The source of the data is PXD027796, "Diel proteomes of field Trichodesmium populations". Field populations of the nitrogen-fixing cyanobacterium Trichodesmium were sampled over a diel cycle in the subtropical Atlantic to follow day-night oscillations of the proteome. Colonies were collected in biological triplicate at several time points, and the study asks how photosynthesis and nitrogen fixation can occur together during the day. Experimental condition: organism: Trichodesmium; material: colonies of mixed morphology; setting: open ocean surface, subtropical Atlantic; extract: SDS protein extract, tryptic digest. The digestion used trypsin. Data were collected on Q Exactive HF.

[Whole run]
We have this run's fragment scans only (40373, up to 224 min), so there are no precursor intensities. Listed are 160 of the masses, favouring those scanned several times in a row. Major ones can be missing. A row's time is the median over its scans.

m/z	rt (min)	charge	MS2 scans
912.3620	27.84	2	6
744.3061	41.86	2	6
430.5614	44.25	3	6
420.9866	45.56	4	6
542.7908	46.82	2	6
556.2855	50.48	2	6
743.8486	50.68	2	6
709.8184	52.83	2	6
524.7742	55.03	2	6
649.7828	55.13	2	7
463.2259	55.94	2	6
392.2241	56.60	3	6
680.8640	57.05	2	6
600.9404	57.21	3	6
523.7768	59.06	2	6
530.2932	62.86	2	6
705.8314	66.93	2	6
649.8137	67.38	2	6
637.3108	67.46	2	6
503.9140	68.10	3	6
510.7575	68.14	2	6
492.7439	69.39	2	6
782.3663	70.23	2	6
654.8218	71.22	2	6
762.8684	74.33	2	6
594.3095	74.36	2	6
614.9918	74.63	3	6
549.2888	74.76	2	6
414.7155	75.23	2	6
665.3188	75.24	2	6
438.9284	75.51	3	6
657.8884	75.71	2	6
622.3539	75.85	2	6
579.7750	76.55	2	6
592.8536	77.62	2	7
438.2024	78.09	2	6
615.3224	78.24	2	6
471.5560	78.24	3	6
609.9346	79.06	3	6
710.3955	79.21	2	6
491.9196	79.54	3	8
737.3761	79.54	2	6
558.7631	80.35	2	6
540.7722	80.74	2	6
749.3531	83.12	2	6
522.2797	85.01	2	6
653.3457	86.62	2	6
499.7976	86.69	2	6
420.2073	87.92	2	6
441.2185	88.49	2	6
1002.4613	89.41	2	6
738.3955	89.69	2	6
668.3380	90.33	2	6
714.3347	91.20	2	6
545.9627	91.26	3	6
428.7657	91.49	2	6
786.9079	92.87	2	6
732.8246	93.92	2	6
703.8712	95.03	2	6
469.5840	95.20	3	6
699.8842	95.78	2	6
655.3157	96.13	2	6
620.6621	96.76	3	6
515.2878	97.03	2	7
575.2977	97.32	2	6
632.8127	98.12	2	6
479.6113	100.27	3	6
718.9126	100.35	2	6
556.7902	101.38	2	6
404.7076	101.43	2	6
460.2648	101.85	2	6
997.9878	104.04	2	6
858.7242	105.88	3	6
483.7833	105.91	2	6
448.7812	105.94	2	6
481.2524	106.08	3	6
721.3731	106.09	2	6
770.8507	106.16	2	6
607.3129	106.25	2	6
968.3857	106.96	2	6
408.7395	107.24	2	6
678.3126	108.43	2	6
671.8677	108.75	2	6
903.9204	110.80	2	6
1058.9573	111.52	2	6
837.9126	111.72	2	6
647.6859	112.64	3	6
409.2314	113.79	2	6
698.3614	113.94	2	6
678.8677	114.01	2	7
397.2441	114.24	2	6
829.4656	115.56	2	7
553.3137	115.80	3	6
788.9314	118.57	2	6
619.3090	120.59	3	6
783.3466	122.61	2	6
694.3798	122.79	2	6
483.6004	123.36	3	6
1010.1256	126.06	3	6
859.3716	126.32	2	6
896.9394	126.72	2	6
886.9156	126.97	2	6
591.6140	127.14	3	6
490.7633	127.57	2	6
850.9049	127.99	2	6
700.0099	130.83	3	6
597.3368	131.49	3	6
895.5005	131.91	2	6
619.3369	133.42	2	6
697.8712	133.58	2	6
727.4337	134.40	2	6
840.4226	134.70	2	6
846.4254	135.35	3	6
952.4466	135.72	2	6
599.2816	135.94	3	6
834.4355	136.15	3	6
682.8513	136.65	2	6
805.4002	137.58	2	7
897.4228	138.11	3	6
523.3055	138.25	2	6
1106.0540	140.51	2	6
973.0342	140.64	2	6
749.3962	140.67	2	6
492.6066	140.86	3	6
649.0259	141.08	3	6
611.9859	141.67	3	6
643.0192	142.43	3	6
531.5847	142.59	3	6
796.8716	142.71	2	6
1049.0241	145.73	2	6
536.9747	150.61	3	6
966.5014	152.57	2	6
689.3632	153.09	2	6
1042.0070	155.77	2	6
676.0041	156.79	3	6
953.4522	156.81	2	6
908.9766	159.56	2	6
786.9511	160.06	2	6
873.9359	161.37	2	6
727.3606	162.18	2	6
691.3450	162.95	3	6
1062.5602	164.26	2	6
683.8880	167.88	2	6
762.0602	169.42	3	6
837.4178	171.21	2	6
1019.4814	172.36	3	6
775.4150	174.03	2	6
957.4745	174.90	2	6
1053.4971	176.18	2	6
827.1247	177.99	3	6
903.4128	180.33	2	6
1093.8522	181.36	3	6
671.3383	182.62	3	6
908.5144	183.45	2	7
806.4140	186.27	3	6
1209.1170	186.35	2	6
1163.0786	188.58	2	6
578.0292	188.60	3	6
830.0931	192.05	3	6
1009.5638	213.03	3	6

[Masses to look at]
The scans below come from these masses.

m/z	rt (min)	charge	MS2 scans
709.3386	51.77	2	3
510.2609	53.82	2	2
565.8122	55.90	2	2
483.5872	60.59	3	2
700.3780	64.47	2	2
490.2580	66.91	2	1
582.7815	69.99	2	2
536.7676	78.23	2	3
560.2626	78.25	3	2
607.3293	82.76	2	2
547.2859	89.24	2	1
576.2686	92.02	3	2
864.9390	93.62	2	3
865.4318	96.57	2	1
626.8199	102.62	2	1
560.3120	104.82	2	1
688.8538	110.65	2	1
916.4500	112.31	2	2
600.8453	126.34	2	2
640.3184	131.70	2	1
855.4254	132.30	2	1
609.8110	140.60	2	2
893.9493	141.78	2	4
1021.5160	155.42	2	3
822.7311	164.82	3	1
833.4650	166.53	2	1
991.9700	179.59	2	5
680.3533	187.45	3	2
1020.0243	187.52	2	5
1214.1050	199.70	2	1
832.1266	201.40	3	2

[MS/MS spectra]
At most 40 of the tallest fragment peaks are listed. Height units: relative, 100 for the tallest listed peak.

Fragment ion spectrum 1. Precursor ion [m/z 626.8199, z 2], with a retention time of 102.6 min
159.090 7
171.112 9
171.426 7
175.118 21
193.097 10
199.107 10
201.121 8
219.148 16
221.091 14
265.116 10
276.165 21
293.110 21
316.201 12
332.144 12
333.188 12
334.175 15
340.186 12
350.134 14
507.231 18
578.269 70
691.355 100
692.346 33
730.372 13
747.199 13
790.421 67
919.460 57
Rank 1: LGYEVIAC[+71.0371]SAR (probable)
Marked peaks: 171.112 is b(2) | 175.118 is y(1) | 193.097 is int. GY-CO | 221.091 is int. GY | 265.116 is int. YE-CO | 293.110 is int. YE | 333.188 is y(3) | 334.175 is b(3) | 350.134 is int. GYE | 507.231 is y(4) | 578.269 is y(5) | 691.355 is y(6) | 790.421 is y(7) | 919.460 is y(8)

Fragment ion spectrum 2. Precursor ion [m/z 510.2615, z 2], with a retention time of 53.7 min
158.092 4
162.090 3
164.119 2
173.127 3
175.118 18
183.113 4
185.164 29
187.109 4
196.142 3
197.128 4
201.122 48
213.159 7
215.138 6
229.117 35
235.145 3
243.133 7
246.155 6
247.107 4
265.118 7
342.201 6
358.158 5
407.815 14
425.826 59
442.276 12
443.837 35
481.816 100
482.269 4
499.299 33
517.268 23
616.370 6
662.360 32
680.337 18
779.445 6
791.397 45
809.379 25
Rank 1: VEEYGPVAR (secure)
Marked peaks: 158.092 is y(1)-NH3 | 175.118 is y(1) | 201.122 is a(2) | 229.117 is b(2) | 246.155 is y(2) | 358.158 is b(3) | 442.276 is y(4) | 482.269 is y(5)-NH3 | 499.299 is y(5) | 662.360 is y(6) | 791.397 is y(7)

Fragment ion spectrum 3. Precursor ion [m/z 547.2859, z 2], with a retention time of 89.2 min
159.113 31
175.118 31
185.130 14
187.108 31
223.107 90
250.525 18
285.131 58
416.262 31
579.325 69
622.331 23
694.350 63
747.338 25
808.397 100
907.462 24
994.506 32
Rank 1: VSVNDYALGR (secure)
Marked peaks: 159.113 is a(2) | 175.118 is y(1) | 185.130 is int. AL | 187.108 is b(2) | 416.262 is y(4) | 579.325 is y(5) | 694.350 is y(6) | 808.397 is y(7) | 907.462 is y(8) | 994.506 is y(9)

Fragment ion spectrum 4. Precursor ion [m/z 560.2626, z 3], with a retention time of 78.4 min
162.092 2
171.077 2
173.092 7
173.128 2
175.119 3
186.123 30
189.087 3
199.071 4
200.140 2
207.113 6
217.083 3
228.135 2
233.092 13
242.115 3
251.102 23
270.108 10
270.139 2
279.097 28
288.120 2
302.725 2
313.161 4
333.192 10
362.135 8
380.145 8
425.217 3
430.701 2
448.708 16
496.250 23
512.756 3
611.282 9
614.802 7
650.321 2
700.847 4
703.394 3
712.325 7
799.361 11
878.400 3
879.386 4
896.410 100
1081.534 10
Rank 1: YDTAFGKPSTDAYSR (secure)
Marked peaks: 171.077 is int. ST-H2O | 173.092 is int. TA | 175.119 is y(1) | 186.123 is int. GK | 189.087 is int. ST | 199.071 is int. DT-H2O | 217.083 is int. DT | 251.102 is a(2) | 270.108 is int. DTA-H2O | 279.097 is b(2) | 288.120 is int. DTA | 333.192 is int. FGK | 362.135 is b(3)-H2O | 380.145 is b(3) | 425.217 is y(3) | 448.708 is y(8)^2 | 496.250 is y(4) | 512.756 is y(9)^2 | 611.282 is y(5) | 614.802 is y(11)^2 | 650.321 is y(12)^2 | 700.847 is y(13)^2 | 712.325 is y(6) | 799.361 is y(7) | 878.400 is y(8)-H2O | 879.386 is y(8)-NH3 | 896.410 is y(8) | 1081.534 is y(10)

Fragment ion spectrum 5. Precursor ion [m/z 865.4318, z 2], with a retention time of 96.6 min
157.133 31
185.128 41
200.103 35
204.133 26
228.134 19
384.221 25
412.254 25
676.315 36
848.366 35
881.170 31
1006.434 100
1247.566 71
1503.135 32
Rank 1: AIAQVGAISAGN[+0.9840]DEEVGK (probable)
Marked peaks: 157.133 is a(2) | 185.128 is b(2) | 200.103 is int. AQ | 204.133 is y(2) | 228.134 is int. QV | 384.221 is b(4) | 412.254 is int. IAQV | 676.315 is y(6) | 848.366 is y(8) | 1006.434 is y(10) | 1247.566 is y(13)

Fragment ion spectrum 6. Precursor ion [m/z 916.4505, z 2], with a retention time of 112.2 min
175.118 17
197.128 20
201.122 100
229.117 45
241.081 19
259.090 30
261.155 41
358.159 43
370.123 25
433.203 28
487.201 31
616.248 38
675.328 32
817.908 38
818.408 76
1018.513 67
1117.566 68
Rank 1: DLEEEVVSQKIEGDNK (secure)
Marked peaks: 201.122 is a(2) | 229.117 is b(2) | 241.081 is int. EE-H2O | 259.090 is int. EE | 261.155 is y(2) | 358.159 is b(3) | 433.203 is y(4) | 487.201 is b(4) | 616.248 is b(5) | 675.328 is y(6) | 1018.513 is y(9)

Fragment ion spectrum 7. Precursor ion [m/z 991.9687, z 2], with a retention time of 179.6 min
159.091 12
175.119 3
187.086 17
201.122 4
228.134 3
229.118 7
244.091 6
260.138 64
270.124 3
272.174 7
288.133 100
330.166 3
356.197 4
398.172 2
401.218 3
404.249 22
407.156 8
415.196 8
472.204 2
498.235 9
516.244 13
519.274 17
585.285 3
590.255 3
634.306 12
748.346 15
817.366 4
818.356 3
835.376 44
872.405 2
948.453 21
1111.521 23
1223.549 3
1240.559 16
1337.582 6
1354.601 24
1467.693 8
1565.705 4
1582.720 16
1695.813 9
Rank 1: unknown

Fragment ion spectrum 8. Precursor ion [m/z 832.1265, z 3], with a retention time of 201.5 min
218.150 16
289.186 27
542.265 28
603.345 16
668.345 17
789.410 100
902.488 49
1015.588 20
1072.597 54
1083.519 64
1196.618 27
Rank 1: LGHNFVGTEQILLGLIGEGTGVAAK (probable)
Marked peaks: 218.150 is y(2) | 289.186 is y(3) | 542.265 is b(10)^2 | 603.345 is y(7) | 668.345 is b(6) | 789.410 is y(9) | 902.488 is y(10) | 1015.588 is y(11) | 1072.597 is y(12) | 1083.519 is b(10) | 1196.618 is b(11)

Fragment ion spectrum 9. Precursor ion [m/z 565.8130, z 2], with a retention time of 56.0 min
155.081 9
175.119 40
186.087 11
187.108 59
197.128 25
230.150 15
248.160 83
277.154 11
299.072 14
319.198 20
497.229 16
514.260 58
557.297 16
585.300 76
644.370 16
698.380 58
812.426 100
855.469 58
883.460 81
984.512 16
Rank 1: RLEDAINATK (uncertain); RIEDALNATK (uncertain)
These differ only by I and L, which have the same mass.
Marked peaks (top candidate): 186.087 is int. NA | 230.150 is y(2)-H2O | 248.160 is y(2) | 319.198 is y(3) | 497.229 is b(4)-NH3 | 514.260 is b(4) | 557.297 is parent-NH3^2 | 585.300 is b(5) | 698.380 is b(6) | 812.426 is b(7) | 855.469 is a(8) | 883.460 is b(8) | 984.512 is b(9)

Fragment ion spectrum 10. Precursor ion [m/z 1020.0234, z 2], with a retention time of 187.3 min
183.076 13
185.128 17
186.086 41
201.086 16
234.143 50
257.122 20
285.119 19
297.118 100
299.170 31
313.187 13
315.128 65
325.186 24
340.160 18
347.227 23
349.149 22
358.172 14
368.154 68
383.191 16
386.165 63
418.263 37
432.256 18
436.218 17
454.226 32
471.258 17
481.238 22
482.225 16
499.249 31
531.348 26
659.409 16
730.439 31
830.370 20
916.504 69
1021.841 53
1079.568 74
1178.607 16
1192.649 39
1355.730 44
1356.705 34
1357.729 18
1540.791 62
Rank 1: EANALGQYIYGEAQLAISK (secure)
Marked peaks: 183.076 is b(2)-H2O | 185.128 is int. AL | 186.086 is int. AN | 201.086 is b(2) | 234.143 is y(2) | 257.122 is int. ANA | 297.118 is b(3)-H2O | 299.170 is int. NAL | 313.187 is int. AQL | 315.128 is b(3) | 347.227 is y(3) | 349.149 is int. GQY | 358.172 is a(4) | 368.154 is b(4)-H2O | 386.165 is b(4) | 418.263 is y(4) | 481.238 is b(5)-H2O | 482.225 is b(5)-NH3 | 499.249 is b(5) | 531.348 is y(5) | 659.409 is y(6) | 730.439 is y(7) | 830.370 is b(8)-NH3 | 916.504 is y(9) | 1079.568 is y(10) | 1192.649 is y(11) | 1540.791 is y(14)

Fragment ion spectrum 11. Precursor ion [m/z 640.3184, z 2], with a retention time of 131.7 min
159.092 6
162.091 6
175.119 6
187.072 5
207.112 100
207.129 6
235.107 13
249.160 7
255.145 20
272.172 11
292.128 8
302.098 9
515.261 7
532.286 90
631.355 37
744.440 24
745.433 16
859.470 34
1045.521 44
Rank 1: SFGEDIVPYPR (secure)
Marked peaks: 175.119 is y(1) | 187.072 is int. GE | 207.112 is a(2) | 235.107 is b(2) | 255.145 is y(2)-NH3 | 272.172 is y(2) | 292.128 is b(3) | 302.098 is int. GED | 515.261 is y(4)-NH3 | 532.286 is y(4) | 631.355 is y(5) | 744.440 is y(6) | 859.470 is y(7) | 1045.521 is y(9)

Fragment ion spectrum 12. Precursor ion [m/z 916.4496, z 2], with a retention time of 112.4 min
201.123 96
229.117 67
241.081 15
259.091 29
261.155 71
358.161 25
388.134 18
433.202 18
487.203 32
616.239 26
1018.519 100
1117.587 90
Same precursor as scan 6 and at about the same time. Shared peaks include that scan's b(2), b(3), b(4), b(5), y(2), y(4) and y(9).
Rank 1: DLEEEVVSQKIEGDNK (secure)
Marked peaks: 201.123 is a(2) | 229.117 is b(2) | 241.081 is int. EE-H2O | 259.091 is int. EE | 261.155 is y(2) | 358.161 is b(3) | 388.134 is int. EEE | 433.202 is y(4) | 487.203 is b(4) | 616.239 is b(5) | 1018.519 is y(9) | 1117.587 is y(10)

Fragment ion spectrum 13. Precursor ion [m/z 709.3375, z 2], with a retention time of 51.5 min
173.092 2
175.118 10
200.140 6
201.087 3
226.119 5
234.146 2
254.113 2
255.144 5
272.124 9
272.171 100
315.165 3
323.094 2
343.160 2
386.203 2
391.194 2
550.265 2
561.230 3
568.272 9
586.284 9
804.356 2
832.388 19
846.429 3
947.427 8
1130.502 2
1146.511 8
Rank 1: EAAAKDPSNFDPR (secure)
Marked peaks: 173.092 is a(2) | 175.118 is y(1) | 200.140 is int. AK | 201.087 is b(2) | 254.113 is b(3)-H2O | 255.144 is y(2)-NH3 | 272.124 is b(3) | 272.171 is y(2) | 315.165 is a(4) | 343.160 is b(4) | 386.203 is int. AAKD | 561.230 is int. PSNFD | 568.272 is b(6)-H2O | 586.284 is b(6) | 832.388 is y(7) | 947.427 is y(8) | 1146.511 is b(11)

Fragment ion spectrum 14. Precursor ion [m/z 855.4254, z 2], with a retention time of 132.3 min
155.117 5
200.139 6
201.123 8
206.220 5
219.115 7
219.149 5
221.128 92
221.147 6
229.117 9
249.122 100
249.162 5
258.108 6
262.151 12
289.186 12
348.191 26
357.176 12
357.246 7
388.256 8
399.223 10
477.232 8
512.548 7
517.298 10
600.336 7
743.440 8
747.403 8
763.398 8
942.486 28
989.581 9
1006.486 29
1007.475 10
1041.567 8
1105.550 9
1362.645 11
Rank 1: TFVEQVNEVM[+15.9949]EVAAK (secure)
Marked peaks: 200.139 is y(2)-H2O | 201.123 is y(2)-NH3 | 221.128 is a(2) | 229.117 is int. VE | 249.122 is b(2) | 258.108 is int. EQ | 289.186 is y(3) | 348.191 is b(3) | 357.176 is int. VEQ | 388.256 is y(4) | 477.232 is b(4) | 517.298 is y(5) | 600.336 is y(6)-CH4SO | 763.398 is y(7) | 942.486 is y(9)-CH4SO | 1006.486 is y(9) | 1105.550 is y(10) | 1362.645 is y(12)

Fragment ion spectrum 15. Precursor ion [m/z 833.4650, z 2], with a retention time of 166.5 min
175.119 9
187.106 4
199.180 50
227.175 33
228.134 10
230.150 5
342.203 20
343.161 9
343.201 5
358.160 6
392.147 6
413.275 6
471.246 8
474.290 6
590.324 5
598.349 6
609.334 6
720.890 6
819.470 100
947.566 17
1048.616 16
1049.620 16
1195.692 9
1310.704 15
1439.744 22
Rank 1: IIEDFTKPLSLSFR (secure)
Marked peaks: 175.119 is y(1) | 199.180 is a(2) | 227.175 is b(2) | 230.150 is int. TK | 358.160 is int. IED | 392.147 is int. EDF | 471.246 is b(4) | 474.290 is y(8)^2 | 598.349 is y(10)^2 | 609.334 is y(5) | 819.470 is y(7) | 947.566 is y(8) | 1048.616 is y(9) | 1049.620 is y(9) 13C | 1195.692 is y(10) | 1310.704 is y(11) | 1439.744 is y(12)

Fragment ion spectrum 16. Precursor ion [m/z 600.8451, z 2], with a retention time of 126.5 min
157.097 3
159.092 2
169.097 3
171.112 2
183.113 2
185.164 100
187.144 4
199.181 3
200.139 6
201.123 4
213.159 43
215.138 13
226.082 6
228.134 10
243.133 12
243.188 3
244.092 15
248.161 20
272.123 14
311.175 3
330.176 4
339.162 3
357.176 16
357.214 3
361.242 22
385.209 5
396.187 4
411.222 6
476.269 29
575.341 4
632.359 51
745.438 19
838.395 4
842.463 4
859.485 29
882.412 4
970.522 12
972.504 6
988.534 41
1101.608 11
Rank 1: VLENLGVDLTK (secure)
Marked peaks: 157.097 is int. GV | 171.112 is int. LG | 185.164 is a(2) | 187.144 is int. LT-CO | 200.139 is int. NL-CO | 213.159 is b(2) | 215.138 is int. LT | 226.082 is int. EN-H2O | 228.134 is int. NL | 243.133 is int. LE | 244.092 is int. EN | 248.161 is y(2) | 272.123 is int. GVD | 339.162 is int. LEN-H2O | 357.176 is int. LEN | 361.242 is y(3) | 385.209 is int. LGVD | 476.269 is y(4) | 575.341 is y(5) | 632.359 is y(6) | 745.438 is y(7) | 842.463 is y(8)-NH3 | 859.485 is y(8) | 970.522 is y(9)-H2O | 988.534 is y(9) | 1101.608 is y(10)

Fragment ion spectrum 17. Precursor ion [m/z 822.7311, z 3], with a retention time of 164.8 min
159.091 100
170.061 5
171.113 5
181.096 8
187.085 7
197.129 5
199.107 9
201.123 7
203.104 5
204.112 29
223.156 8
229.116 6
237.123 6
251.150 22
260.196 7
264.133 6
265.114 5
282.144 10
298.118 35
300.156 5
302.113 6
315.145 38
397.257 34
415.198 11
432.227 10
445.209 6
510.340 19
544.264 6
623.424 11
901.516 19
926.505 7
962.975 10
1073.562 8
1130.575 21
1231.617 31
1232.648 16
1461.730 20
Rank 1: LDWQPTTYTETGGDYDIIHIK (secure)
Marked peaks: 159.091 is imm(W) | 171.113 is int. PT-CO | 181.096 is int. PT-H2O | 199.107 is int. PT | 201.123 is a(2) | 203.104 is int. TT | 223.156 is int. IH-CO | 229.116 is b(2) | 251.150 is int. IH | 260.196 is y(2) | 282.144 is int. PTT-H2O | 300.156 is int. PTT | 302.113 is int. DW | 315.145 is int. WQ | 397.257 is y(3) | 415.198 is b(3) | 510.340 is y(4) | 623.424 is y(5) | 901.516 is y(7) | 1073.562 is y(9) | 1130.575 is y(10) | 1231.617 is y(11) | 1461.730 is y(13)

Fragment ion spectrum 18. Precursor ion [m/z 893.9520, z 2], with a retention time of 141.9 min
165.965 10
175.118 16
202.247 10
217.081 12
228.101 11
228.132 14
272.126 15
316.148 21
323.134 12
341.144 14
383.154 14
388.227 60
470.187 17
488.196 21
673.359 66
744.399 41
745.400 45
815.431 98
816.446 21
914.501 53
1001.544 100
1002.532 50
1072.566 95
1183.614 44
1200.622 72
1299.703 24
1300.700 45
Rank 1: unknown

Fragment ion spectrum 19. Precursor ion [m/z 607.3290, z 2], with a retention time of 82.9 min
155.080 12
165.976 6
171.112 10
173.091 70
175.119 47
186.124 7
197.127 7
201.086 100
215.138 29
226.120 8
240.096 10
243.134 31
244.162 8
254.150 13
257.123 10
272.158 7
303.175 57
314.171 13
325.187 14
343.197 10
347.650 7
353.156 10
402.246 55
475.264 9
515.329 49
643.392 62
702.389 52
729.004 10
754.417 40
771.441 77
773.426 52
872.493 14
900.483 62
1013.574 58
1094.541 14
Rank 1: AELEQQLVQR (secure)
Marked peaks: 173.091 is a(2) | 175.119 is y(1) | 201.086 is b(2) | 215.138 is int. EL-CO | 243.134 is int. EL | 257.123 is int. QQ | 303.175 is y(2) | 314.171 is b(3) | 402.246 is y(3) | 515.329 is y(4) | 643.392 is y(5) | 754.417 is y(6)-NH3 | 771.441 is y(6) | 900.483 is y(7) | 1013.574 is y(8)

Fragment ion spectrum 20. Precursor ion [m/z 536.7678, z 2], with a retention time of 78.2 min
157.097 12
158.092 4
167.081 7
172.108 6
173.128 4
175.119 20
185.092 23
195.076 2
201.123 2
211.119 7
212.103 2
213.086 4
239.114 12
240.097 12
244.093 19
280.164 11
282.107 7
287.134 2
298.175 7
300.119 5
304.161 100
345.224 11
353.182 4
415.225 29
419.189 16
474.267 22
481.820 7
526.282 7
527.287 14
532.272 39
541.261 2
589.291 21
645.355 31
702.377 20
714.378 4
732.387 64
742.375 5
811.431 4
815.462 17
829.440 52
Rank 1: AGDPSILDER (secure)
Marked peaks: 157.097 is int. PS-CO | 158.092 is y(1)-NH3 | 167.081 is int. PS-H2O | 173.128 is int. SI-CO | 175.119 is y(1) | 185.092 is int. PS | 201.123 is int. SI | 213.086 is int. DP | 244.093 is b(3) | 280.164 is int. PSI-H2O | 282.107 is int. DPS-H2O | 287.134 is y(2)-NH3 | 298.175 is int. PSI | 300.119 is int. DPS | 304.161 is y(2) | 415.225 is y(7)^2 | 419.189 is y(3) | 532.272 is y(4) | 541.261 is b(6) | 645.355 is y(5) | 714.378 is y(6)-H2O | 732.387 is y(6) | 811.431 is y(7)-H2O | 829.440 is y(7)

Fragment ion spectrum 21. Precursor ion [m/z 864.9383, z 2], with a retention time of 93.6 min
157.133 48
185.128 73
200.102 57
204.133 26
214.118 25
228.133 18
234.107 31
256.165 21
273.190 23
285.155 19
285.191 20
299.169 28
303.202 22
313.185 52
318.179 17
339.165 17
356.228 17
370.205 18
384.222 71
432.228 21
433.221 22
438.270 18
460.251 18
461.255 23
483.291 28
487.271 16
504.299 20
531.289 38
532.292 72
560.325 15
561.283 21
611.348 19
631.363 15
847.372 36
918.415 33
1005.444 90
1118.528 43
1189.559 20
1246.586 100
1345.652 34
Relative to scan 5, this peptide measures about 0.99 Da lighter. The peaks in common include scan 5's b(2), b(4) and y(2). Moved by the same mass: that scan's y(8) to 847.372, y(10) to 1005.444, y(13) to 1246.586.
Rank 1: AIAQVGAISAGNDEEVGK (secure)
Marked peaks: 157.133 is a(2) | 185.128 is b(2) | 200.102 is int. AQ | 204.133 is y(2) | 228.133 is int. QV | 256.165 is b(3) | 285.155 is int. QVG | 285.191 is y(3)-H2O | 299.169 is int. AQV | 303.202 is y(3) | 313.185 is int. IAQ | 356.228 is a(4) | 384.222 is b(4) | 483.291 is b(5) | 561.283 is y(5) | 611.348 is b(7) | 847.372 is y(8) | 918.415 is y(9) | 1005.444 is y(10) | 1118.528 is y(11) | 1189.559 is y(12) | 1246.586 is y(13) | 1345.652 is y(14)

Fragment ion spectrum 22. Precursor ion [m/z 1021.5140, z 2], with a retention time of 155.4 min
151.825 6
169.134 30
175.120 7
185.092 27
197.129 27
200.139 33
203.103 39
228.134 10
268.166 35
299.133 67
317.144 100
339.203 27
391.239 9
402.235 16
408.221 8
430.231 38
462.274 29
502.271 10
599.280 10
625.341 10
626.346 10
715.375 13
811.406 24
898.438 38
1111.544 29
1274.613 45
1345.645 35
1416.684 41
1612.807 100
Rank 1: TTNLPVAAYNVSGEYAMIK (secure)
Marked peaks: 169.134 is int. PV-CO | 185.092 is b(2)-H2O | 197.129 is int. PV | 200.139 is int. NL-CO | 203.103 is b(2) | 228.134 is int. NL | 268.166 is int. PVA | 299.133 is b(3)-H2O | 317.144 is b(3) | 339.203 is int. PVAA | 391.239 is y(3) | 402.235 is a(4) | 430.231 is b(4) | 462.274 is y(4) | 502.271 is int. PVAAY | 625.341 is y(5) | 626.346 is b(6) | 811.406 is y(7) | 898.438 is y(8) | 1111.544 is y(10) | 1274.613 is y(11) | 1345.645 is y(12) | 1416.684 is y(13) | 1612.807 is y(15)

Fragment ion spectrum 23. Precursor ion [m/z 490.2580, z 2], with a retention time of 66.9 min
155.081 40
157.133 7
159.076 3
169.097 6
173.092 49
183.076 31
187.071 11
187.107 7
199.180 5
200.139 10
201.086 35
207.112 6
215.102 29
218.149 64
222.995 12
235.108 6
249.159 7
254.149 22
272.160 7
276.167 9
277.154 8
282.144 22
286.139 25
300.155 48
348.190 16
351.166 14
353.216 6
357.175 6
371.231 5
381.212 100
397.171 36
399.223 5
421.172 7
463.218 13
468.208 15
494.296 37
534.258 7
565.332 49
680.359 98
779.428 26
Rank 1: EAVDAIYAK (secure)
Marked peaks: 159.076 is int. DA-CO | 173.092 is a(2) | 183.076 is b(2)-H2O | 187.071 is int. DA | 187.107 is int. VD-CO | 200.139 is y(2)-H2O | 201.086 is b(2) | 207.112 is int. YA-CO | 215.102 is int. VD | 218.149 is y(2) | 235.108 is int. YA | 249.159 is int. IY-CO | 272.160 is a(3) | 277.154 is int. IY | 282.144 is b(3)-H2O | 286.139 is int. AVD | 300.155 is b(3) | 348.190 is int. AIY | 357.175 is int. AVDA | 381.212 is y(3) | 397.171 is b(4)-H2O | 399.223 is int. VDAI | 463.218 is int. DAIY | 468.208 is b(5)-H2O | 494.296 is y(4) | 565.332 is y(5) | 680.359 is y(6) | 779.428 is y(7)

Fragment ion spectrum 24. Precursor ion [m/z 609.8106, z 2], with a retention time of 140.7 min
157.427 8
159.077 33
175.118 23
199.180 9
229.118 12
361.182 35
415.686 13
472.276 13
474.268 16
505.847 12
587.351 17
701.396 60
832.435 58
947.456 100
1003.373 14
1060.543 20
Rank 1: ASLDMNLLGER (secure)
Marked peaks: 159.077 is b(2) | 175.118 is y(1) | 229.118 is int. LD | 361.182 is y(3) | 474.268 is y(4) | 587.351 is y(5) | 701.396 is y(6) | 832.435 is y(7) | 947.456 is y(8) | 1060.543 is y(9)

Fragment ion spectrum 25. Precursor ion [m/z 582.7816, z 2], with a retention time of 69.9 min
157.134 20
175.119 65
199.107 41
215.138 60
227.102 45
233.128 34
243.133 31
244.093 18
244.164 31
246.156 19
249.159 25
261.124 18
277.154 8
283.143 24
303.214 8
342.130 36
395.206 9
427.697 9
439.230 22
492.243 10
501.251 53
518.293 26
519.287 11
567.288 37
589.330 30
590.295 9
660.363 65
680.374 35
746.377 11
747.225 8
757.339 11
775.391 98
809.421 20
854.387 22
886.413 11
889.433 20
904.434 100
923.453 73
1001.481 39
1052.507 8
Rank 1: YPEDAATLER (secure)
Marked peaks: 175.119 is y(1) | 199.107 is int. PE-CO | 215.138 is int. TL | 227.102 is int. PE | 233.128 is a(2) | 243.133 is int. LE | 261.124 is b(2) | 342.130 is int. PED | 492.243 is y(9)-H2O^2 | 501.251 is y(9)^2 | 518.293 is y(4) | 589.330 is y(5) | 660.363 is y(6) | 775.391 is y(7) | 886.413 is y(8)-H2O | 904.434 is y(8) | 1001.481 is y(9)

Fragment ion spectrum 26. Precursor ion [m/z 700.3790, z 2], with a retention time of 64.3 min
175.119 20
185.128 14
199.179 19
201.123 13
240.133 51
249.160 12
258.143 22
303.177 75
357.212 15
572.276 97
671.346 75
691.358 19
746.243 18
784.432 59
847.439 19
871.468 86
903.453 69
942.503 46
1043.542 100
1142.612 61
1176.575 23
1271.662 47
Rank 1: KEVTASLVGPDAGR (secure)
Marked peaks: 175.119 is y(1) | 201.123 is int. VT | 240.133 is b(2)-H2O | 258.143 is b(2) | 303.177 is y(3) | 357.212 is b(3) | 572.276 is y(6) | 671.346 is y(7) | 784.432 is y(8) | 871.468 is y(9) | 942.503 is y(10) | 1043.542 is y(11) | 1142.612 is y(12) | 1271.662 is y(13)

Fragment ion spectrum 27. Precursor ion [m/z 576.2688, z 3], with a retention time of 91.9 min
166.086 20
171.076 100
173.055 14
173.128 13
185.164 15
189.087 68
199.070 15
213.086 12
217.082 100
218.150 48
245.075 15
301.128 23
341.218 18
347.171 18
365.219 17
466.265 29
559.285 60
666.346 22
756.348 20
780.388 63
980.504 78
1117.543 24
Rank 1: TDETYHSINAETFAK (secure)
Marked peaks: 189.087 is a(2) | 199.070 is b(2)-H2O | 217.082 is b(2) | 218.150 is y(2) | 245.075 is int. DE | 301.128 is int. YH | 365.219 is y(3) | 466.265 is y(4) | 559.285 is y(10)^2 | 666.346 is y(6) | 780.388 is y(7) | 980.504 is y(9)

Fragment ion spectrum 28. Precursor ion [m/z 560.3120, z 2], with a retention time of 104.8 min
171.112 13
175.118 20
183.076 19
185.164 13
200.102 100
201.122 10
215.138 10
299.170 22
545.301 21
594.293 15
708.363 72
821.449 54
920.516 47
Rank 1: AQVLYGLAER (secure)
Marked peaks: 171.112 is int. GL | 175.118 is y(1) | 183.076 is b(2)-NH3 | 200.102 is b(2) | 299.170 is b(3) | 545.301 is y(5) | 708.363 is y(6) | 821.449 is y(7) | 920.516 is y(8)

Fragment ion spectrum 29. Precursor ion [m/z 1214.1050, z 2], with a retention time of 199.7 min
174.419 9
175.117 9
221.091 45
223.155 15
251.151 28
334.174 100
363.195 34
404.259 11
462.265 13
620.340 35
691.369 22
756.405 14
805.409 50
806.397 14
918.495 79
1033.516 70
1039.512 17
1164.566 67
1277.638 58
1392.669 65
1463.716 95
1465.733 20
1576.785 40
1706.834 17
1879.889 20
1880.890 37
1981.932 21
Rank 1: GYLITSSELADLMDINASAVTSR (secure)
Marked peaks: 175.117 is y(1) | 221.091 is b(2) | 334.174 is b(3) | 363.195 is y(3) | 462.265 is y(4) | 620.340 is y(6) | 691.369 is y(7) | 805.409 is y(8) | 918.495 is y(9) | 1033.516 is y(10) | 1164.566 is y(11) | 1277.638 is y(12) | 1392.669 is y(13) | 1463.716 is y(14) | 1576.785 is y(15) | 1879.889 is y(18) | 1880.890 is y(18) 13C

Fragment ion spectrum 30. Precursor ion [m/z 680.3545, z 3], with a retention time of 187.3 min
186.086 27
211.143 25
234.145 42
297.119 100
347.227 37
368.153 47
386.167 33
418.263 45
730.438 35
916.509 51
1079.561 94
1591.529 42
Same neutral mass as scan 10, in a different charge state and at about the same time. Shared peaks include scan 10's b(4), y(2), y(3), y(4), y(7), y(9) and y(10).
Rank 1: EANALGQYIYGEAQLAISK (probable)
Marked peaks: 186.086 is int. AN | 234.145 is y(2) | 297.119 is b(3)-H2O | 347.227 is y(3) | 368.153 is b(4)-H2O | 386.167 is b(4) | 418.263 is y(4) | 730.438 is y(7) | 916.509 is y(9) | 1079.561 is y(10)

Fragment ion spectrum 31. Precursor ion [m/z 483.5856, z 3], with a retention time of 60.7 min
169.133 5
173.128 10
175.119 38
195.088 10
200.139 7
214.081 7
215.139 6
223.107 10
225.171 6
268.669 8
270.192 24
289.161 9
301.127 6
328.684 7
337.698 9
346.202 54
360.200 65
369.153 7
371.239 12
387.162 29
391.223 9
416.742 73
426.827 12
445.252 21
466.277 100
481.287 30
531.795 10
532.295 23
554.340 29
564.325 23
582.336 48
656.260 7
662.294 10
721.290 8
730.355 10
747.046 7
Rank 1: RLPNTHLVMHGSS (secure)
Marked peaks: 175.119 is b(3)-H2O^2 | 195.088 is int. HG | 270.192 is b(2) | 360.200 is b(6)^2 | 369.153 is y(4)-H2O | 387.162 is y(4) | 416.742 is b(7)^2 | 466.277 is b(8)^2 | 481.287 is b(4) | 531.795 is b(9)^2 | 554.340 is a(5) | 564.325 is b(5)-H2O | 582.336 is b(5) | 730.355 is y(7)

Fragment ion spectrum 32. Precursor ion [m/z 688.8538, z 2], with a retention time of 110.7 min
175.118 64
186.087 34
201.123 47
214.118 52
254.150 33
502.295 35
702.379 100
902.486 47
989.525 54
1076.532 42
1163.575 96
Rank 1: VNSSSSLAEVIDR (secure)
Marked peaks: 175.118 is y(1) | 201.123 is int. SL | 214.118 is b(2) | 502.295 is y(4) | 702.379 is y(6) | 902.486 is y(8) | 989.525 is y(9) | 1076.532 is y(10) | 1163.575 is y(11)

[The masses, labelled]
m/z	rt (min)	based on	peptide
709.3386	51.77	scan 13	EAAAKDPSNFDPR
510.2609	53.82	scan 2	VEEYGPVAR
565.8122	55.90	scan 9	RLEDAINATK (I or L uncertain)
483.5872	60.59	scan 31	RLPNTHLVMHGSS
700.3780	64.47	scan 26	KEVTASLVGPDAGR
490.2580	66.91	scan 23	EAVDAIYAK
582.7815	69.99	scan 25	YPEDAATLER
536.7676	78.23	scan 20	AGDPSILDER
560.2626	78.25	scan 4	YDTAFGKPSTDAYSR
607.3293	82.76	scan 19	AELEQQLVQR
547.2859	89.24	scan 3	VSVNDYALGR
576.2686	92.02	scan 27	TDETYHSINAETFAK
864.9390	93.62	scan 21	AIAQVGAISAGNDEEVGK
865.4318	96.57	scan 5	AIAQVGAISAGN[+0.9840]DEEVGK
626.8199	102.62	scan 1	LGYEVIAC[+71.0371]SAR
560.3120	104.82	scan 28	AQVLYGLAER
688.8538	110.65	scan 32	VNSSSSLAEVIDR
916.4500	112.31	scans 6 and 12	DLEEEVVSQKIEGDNK
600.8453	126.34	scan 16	VLENLGVDLTK
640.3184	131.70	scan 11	SFGEDIVPYPR
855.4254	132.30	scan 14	TFVEQVNEVM[+15.9949]EVAAK
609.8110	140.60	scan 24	ASLDMNLLGER
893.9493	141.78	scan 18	unknown
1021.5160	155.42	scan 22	TTNLPVAAYNVSGEYAMIK
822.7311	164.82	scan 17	LDWQPTTYTETGGDYDIIHIK
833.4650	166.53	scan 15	IIEDFTKPLSLSFR
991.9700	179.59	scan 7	unknown
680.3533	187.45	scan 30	EANALGQYIYGEAQLAISK
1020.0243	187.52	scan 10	EANALGQYIYGEAQLAISK
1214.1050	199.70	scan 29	GYLITSSELADLMDINASAVTSR
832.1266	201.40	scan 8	LGHNFVGTEQILLGLIGEGTGVAAK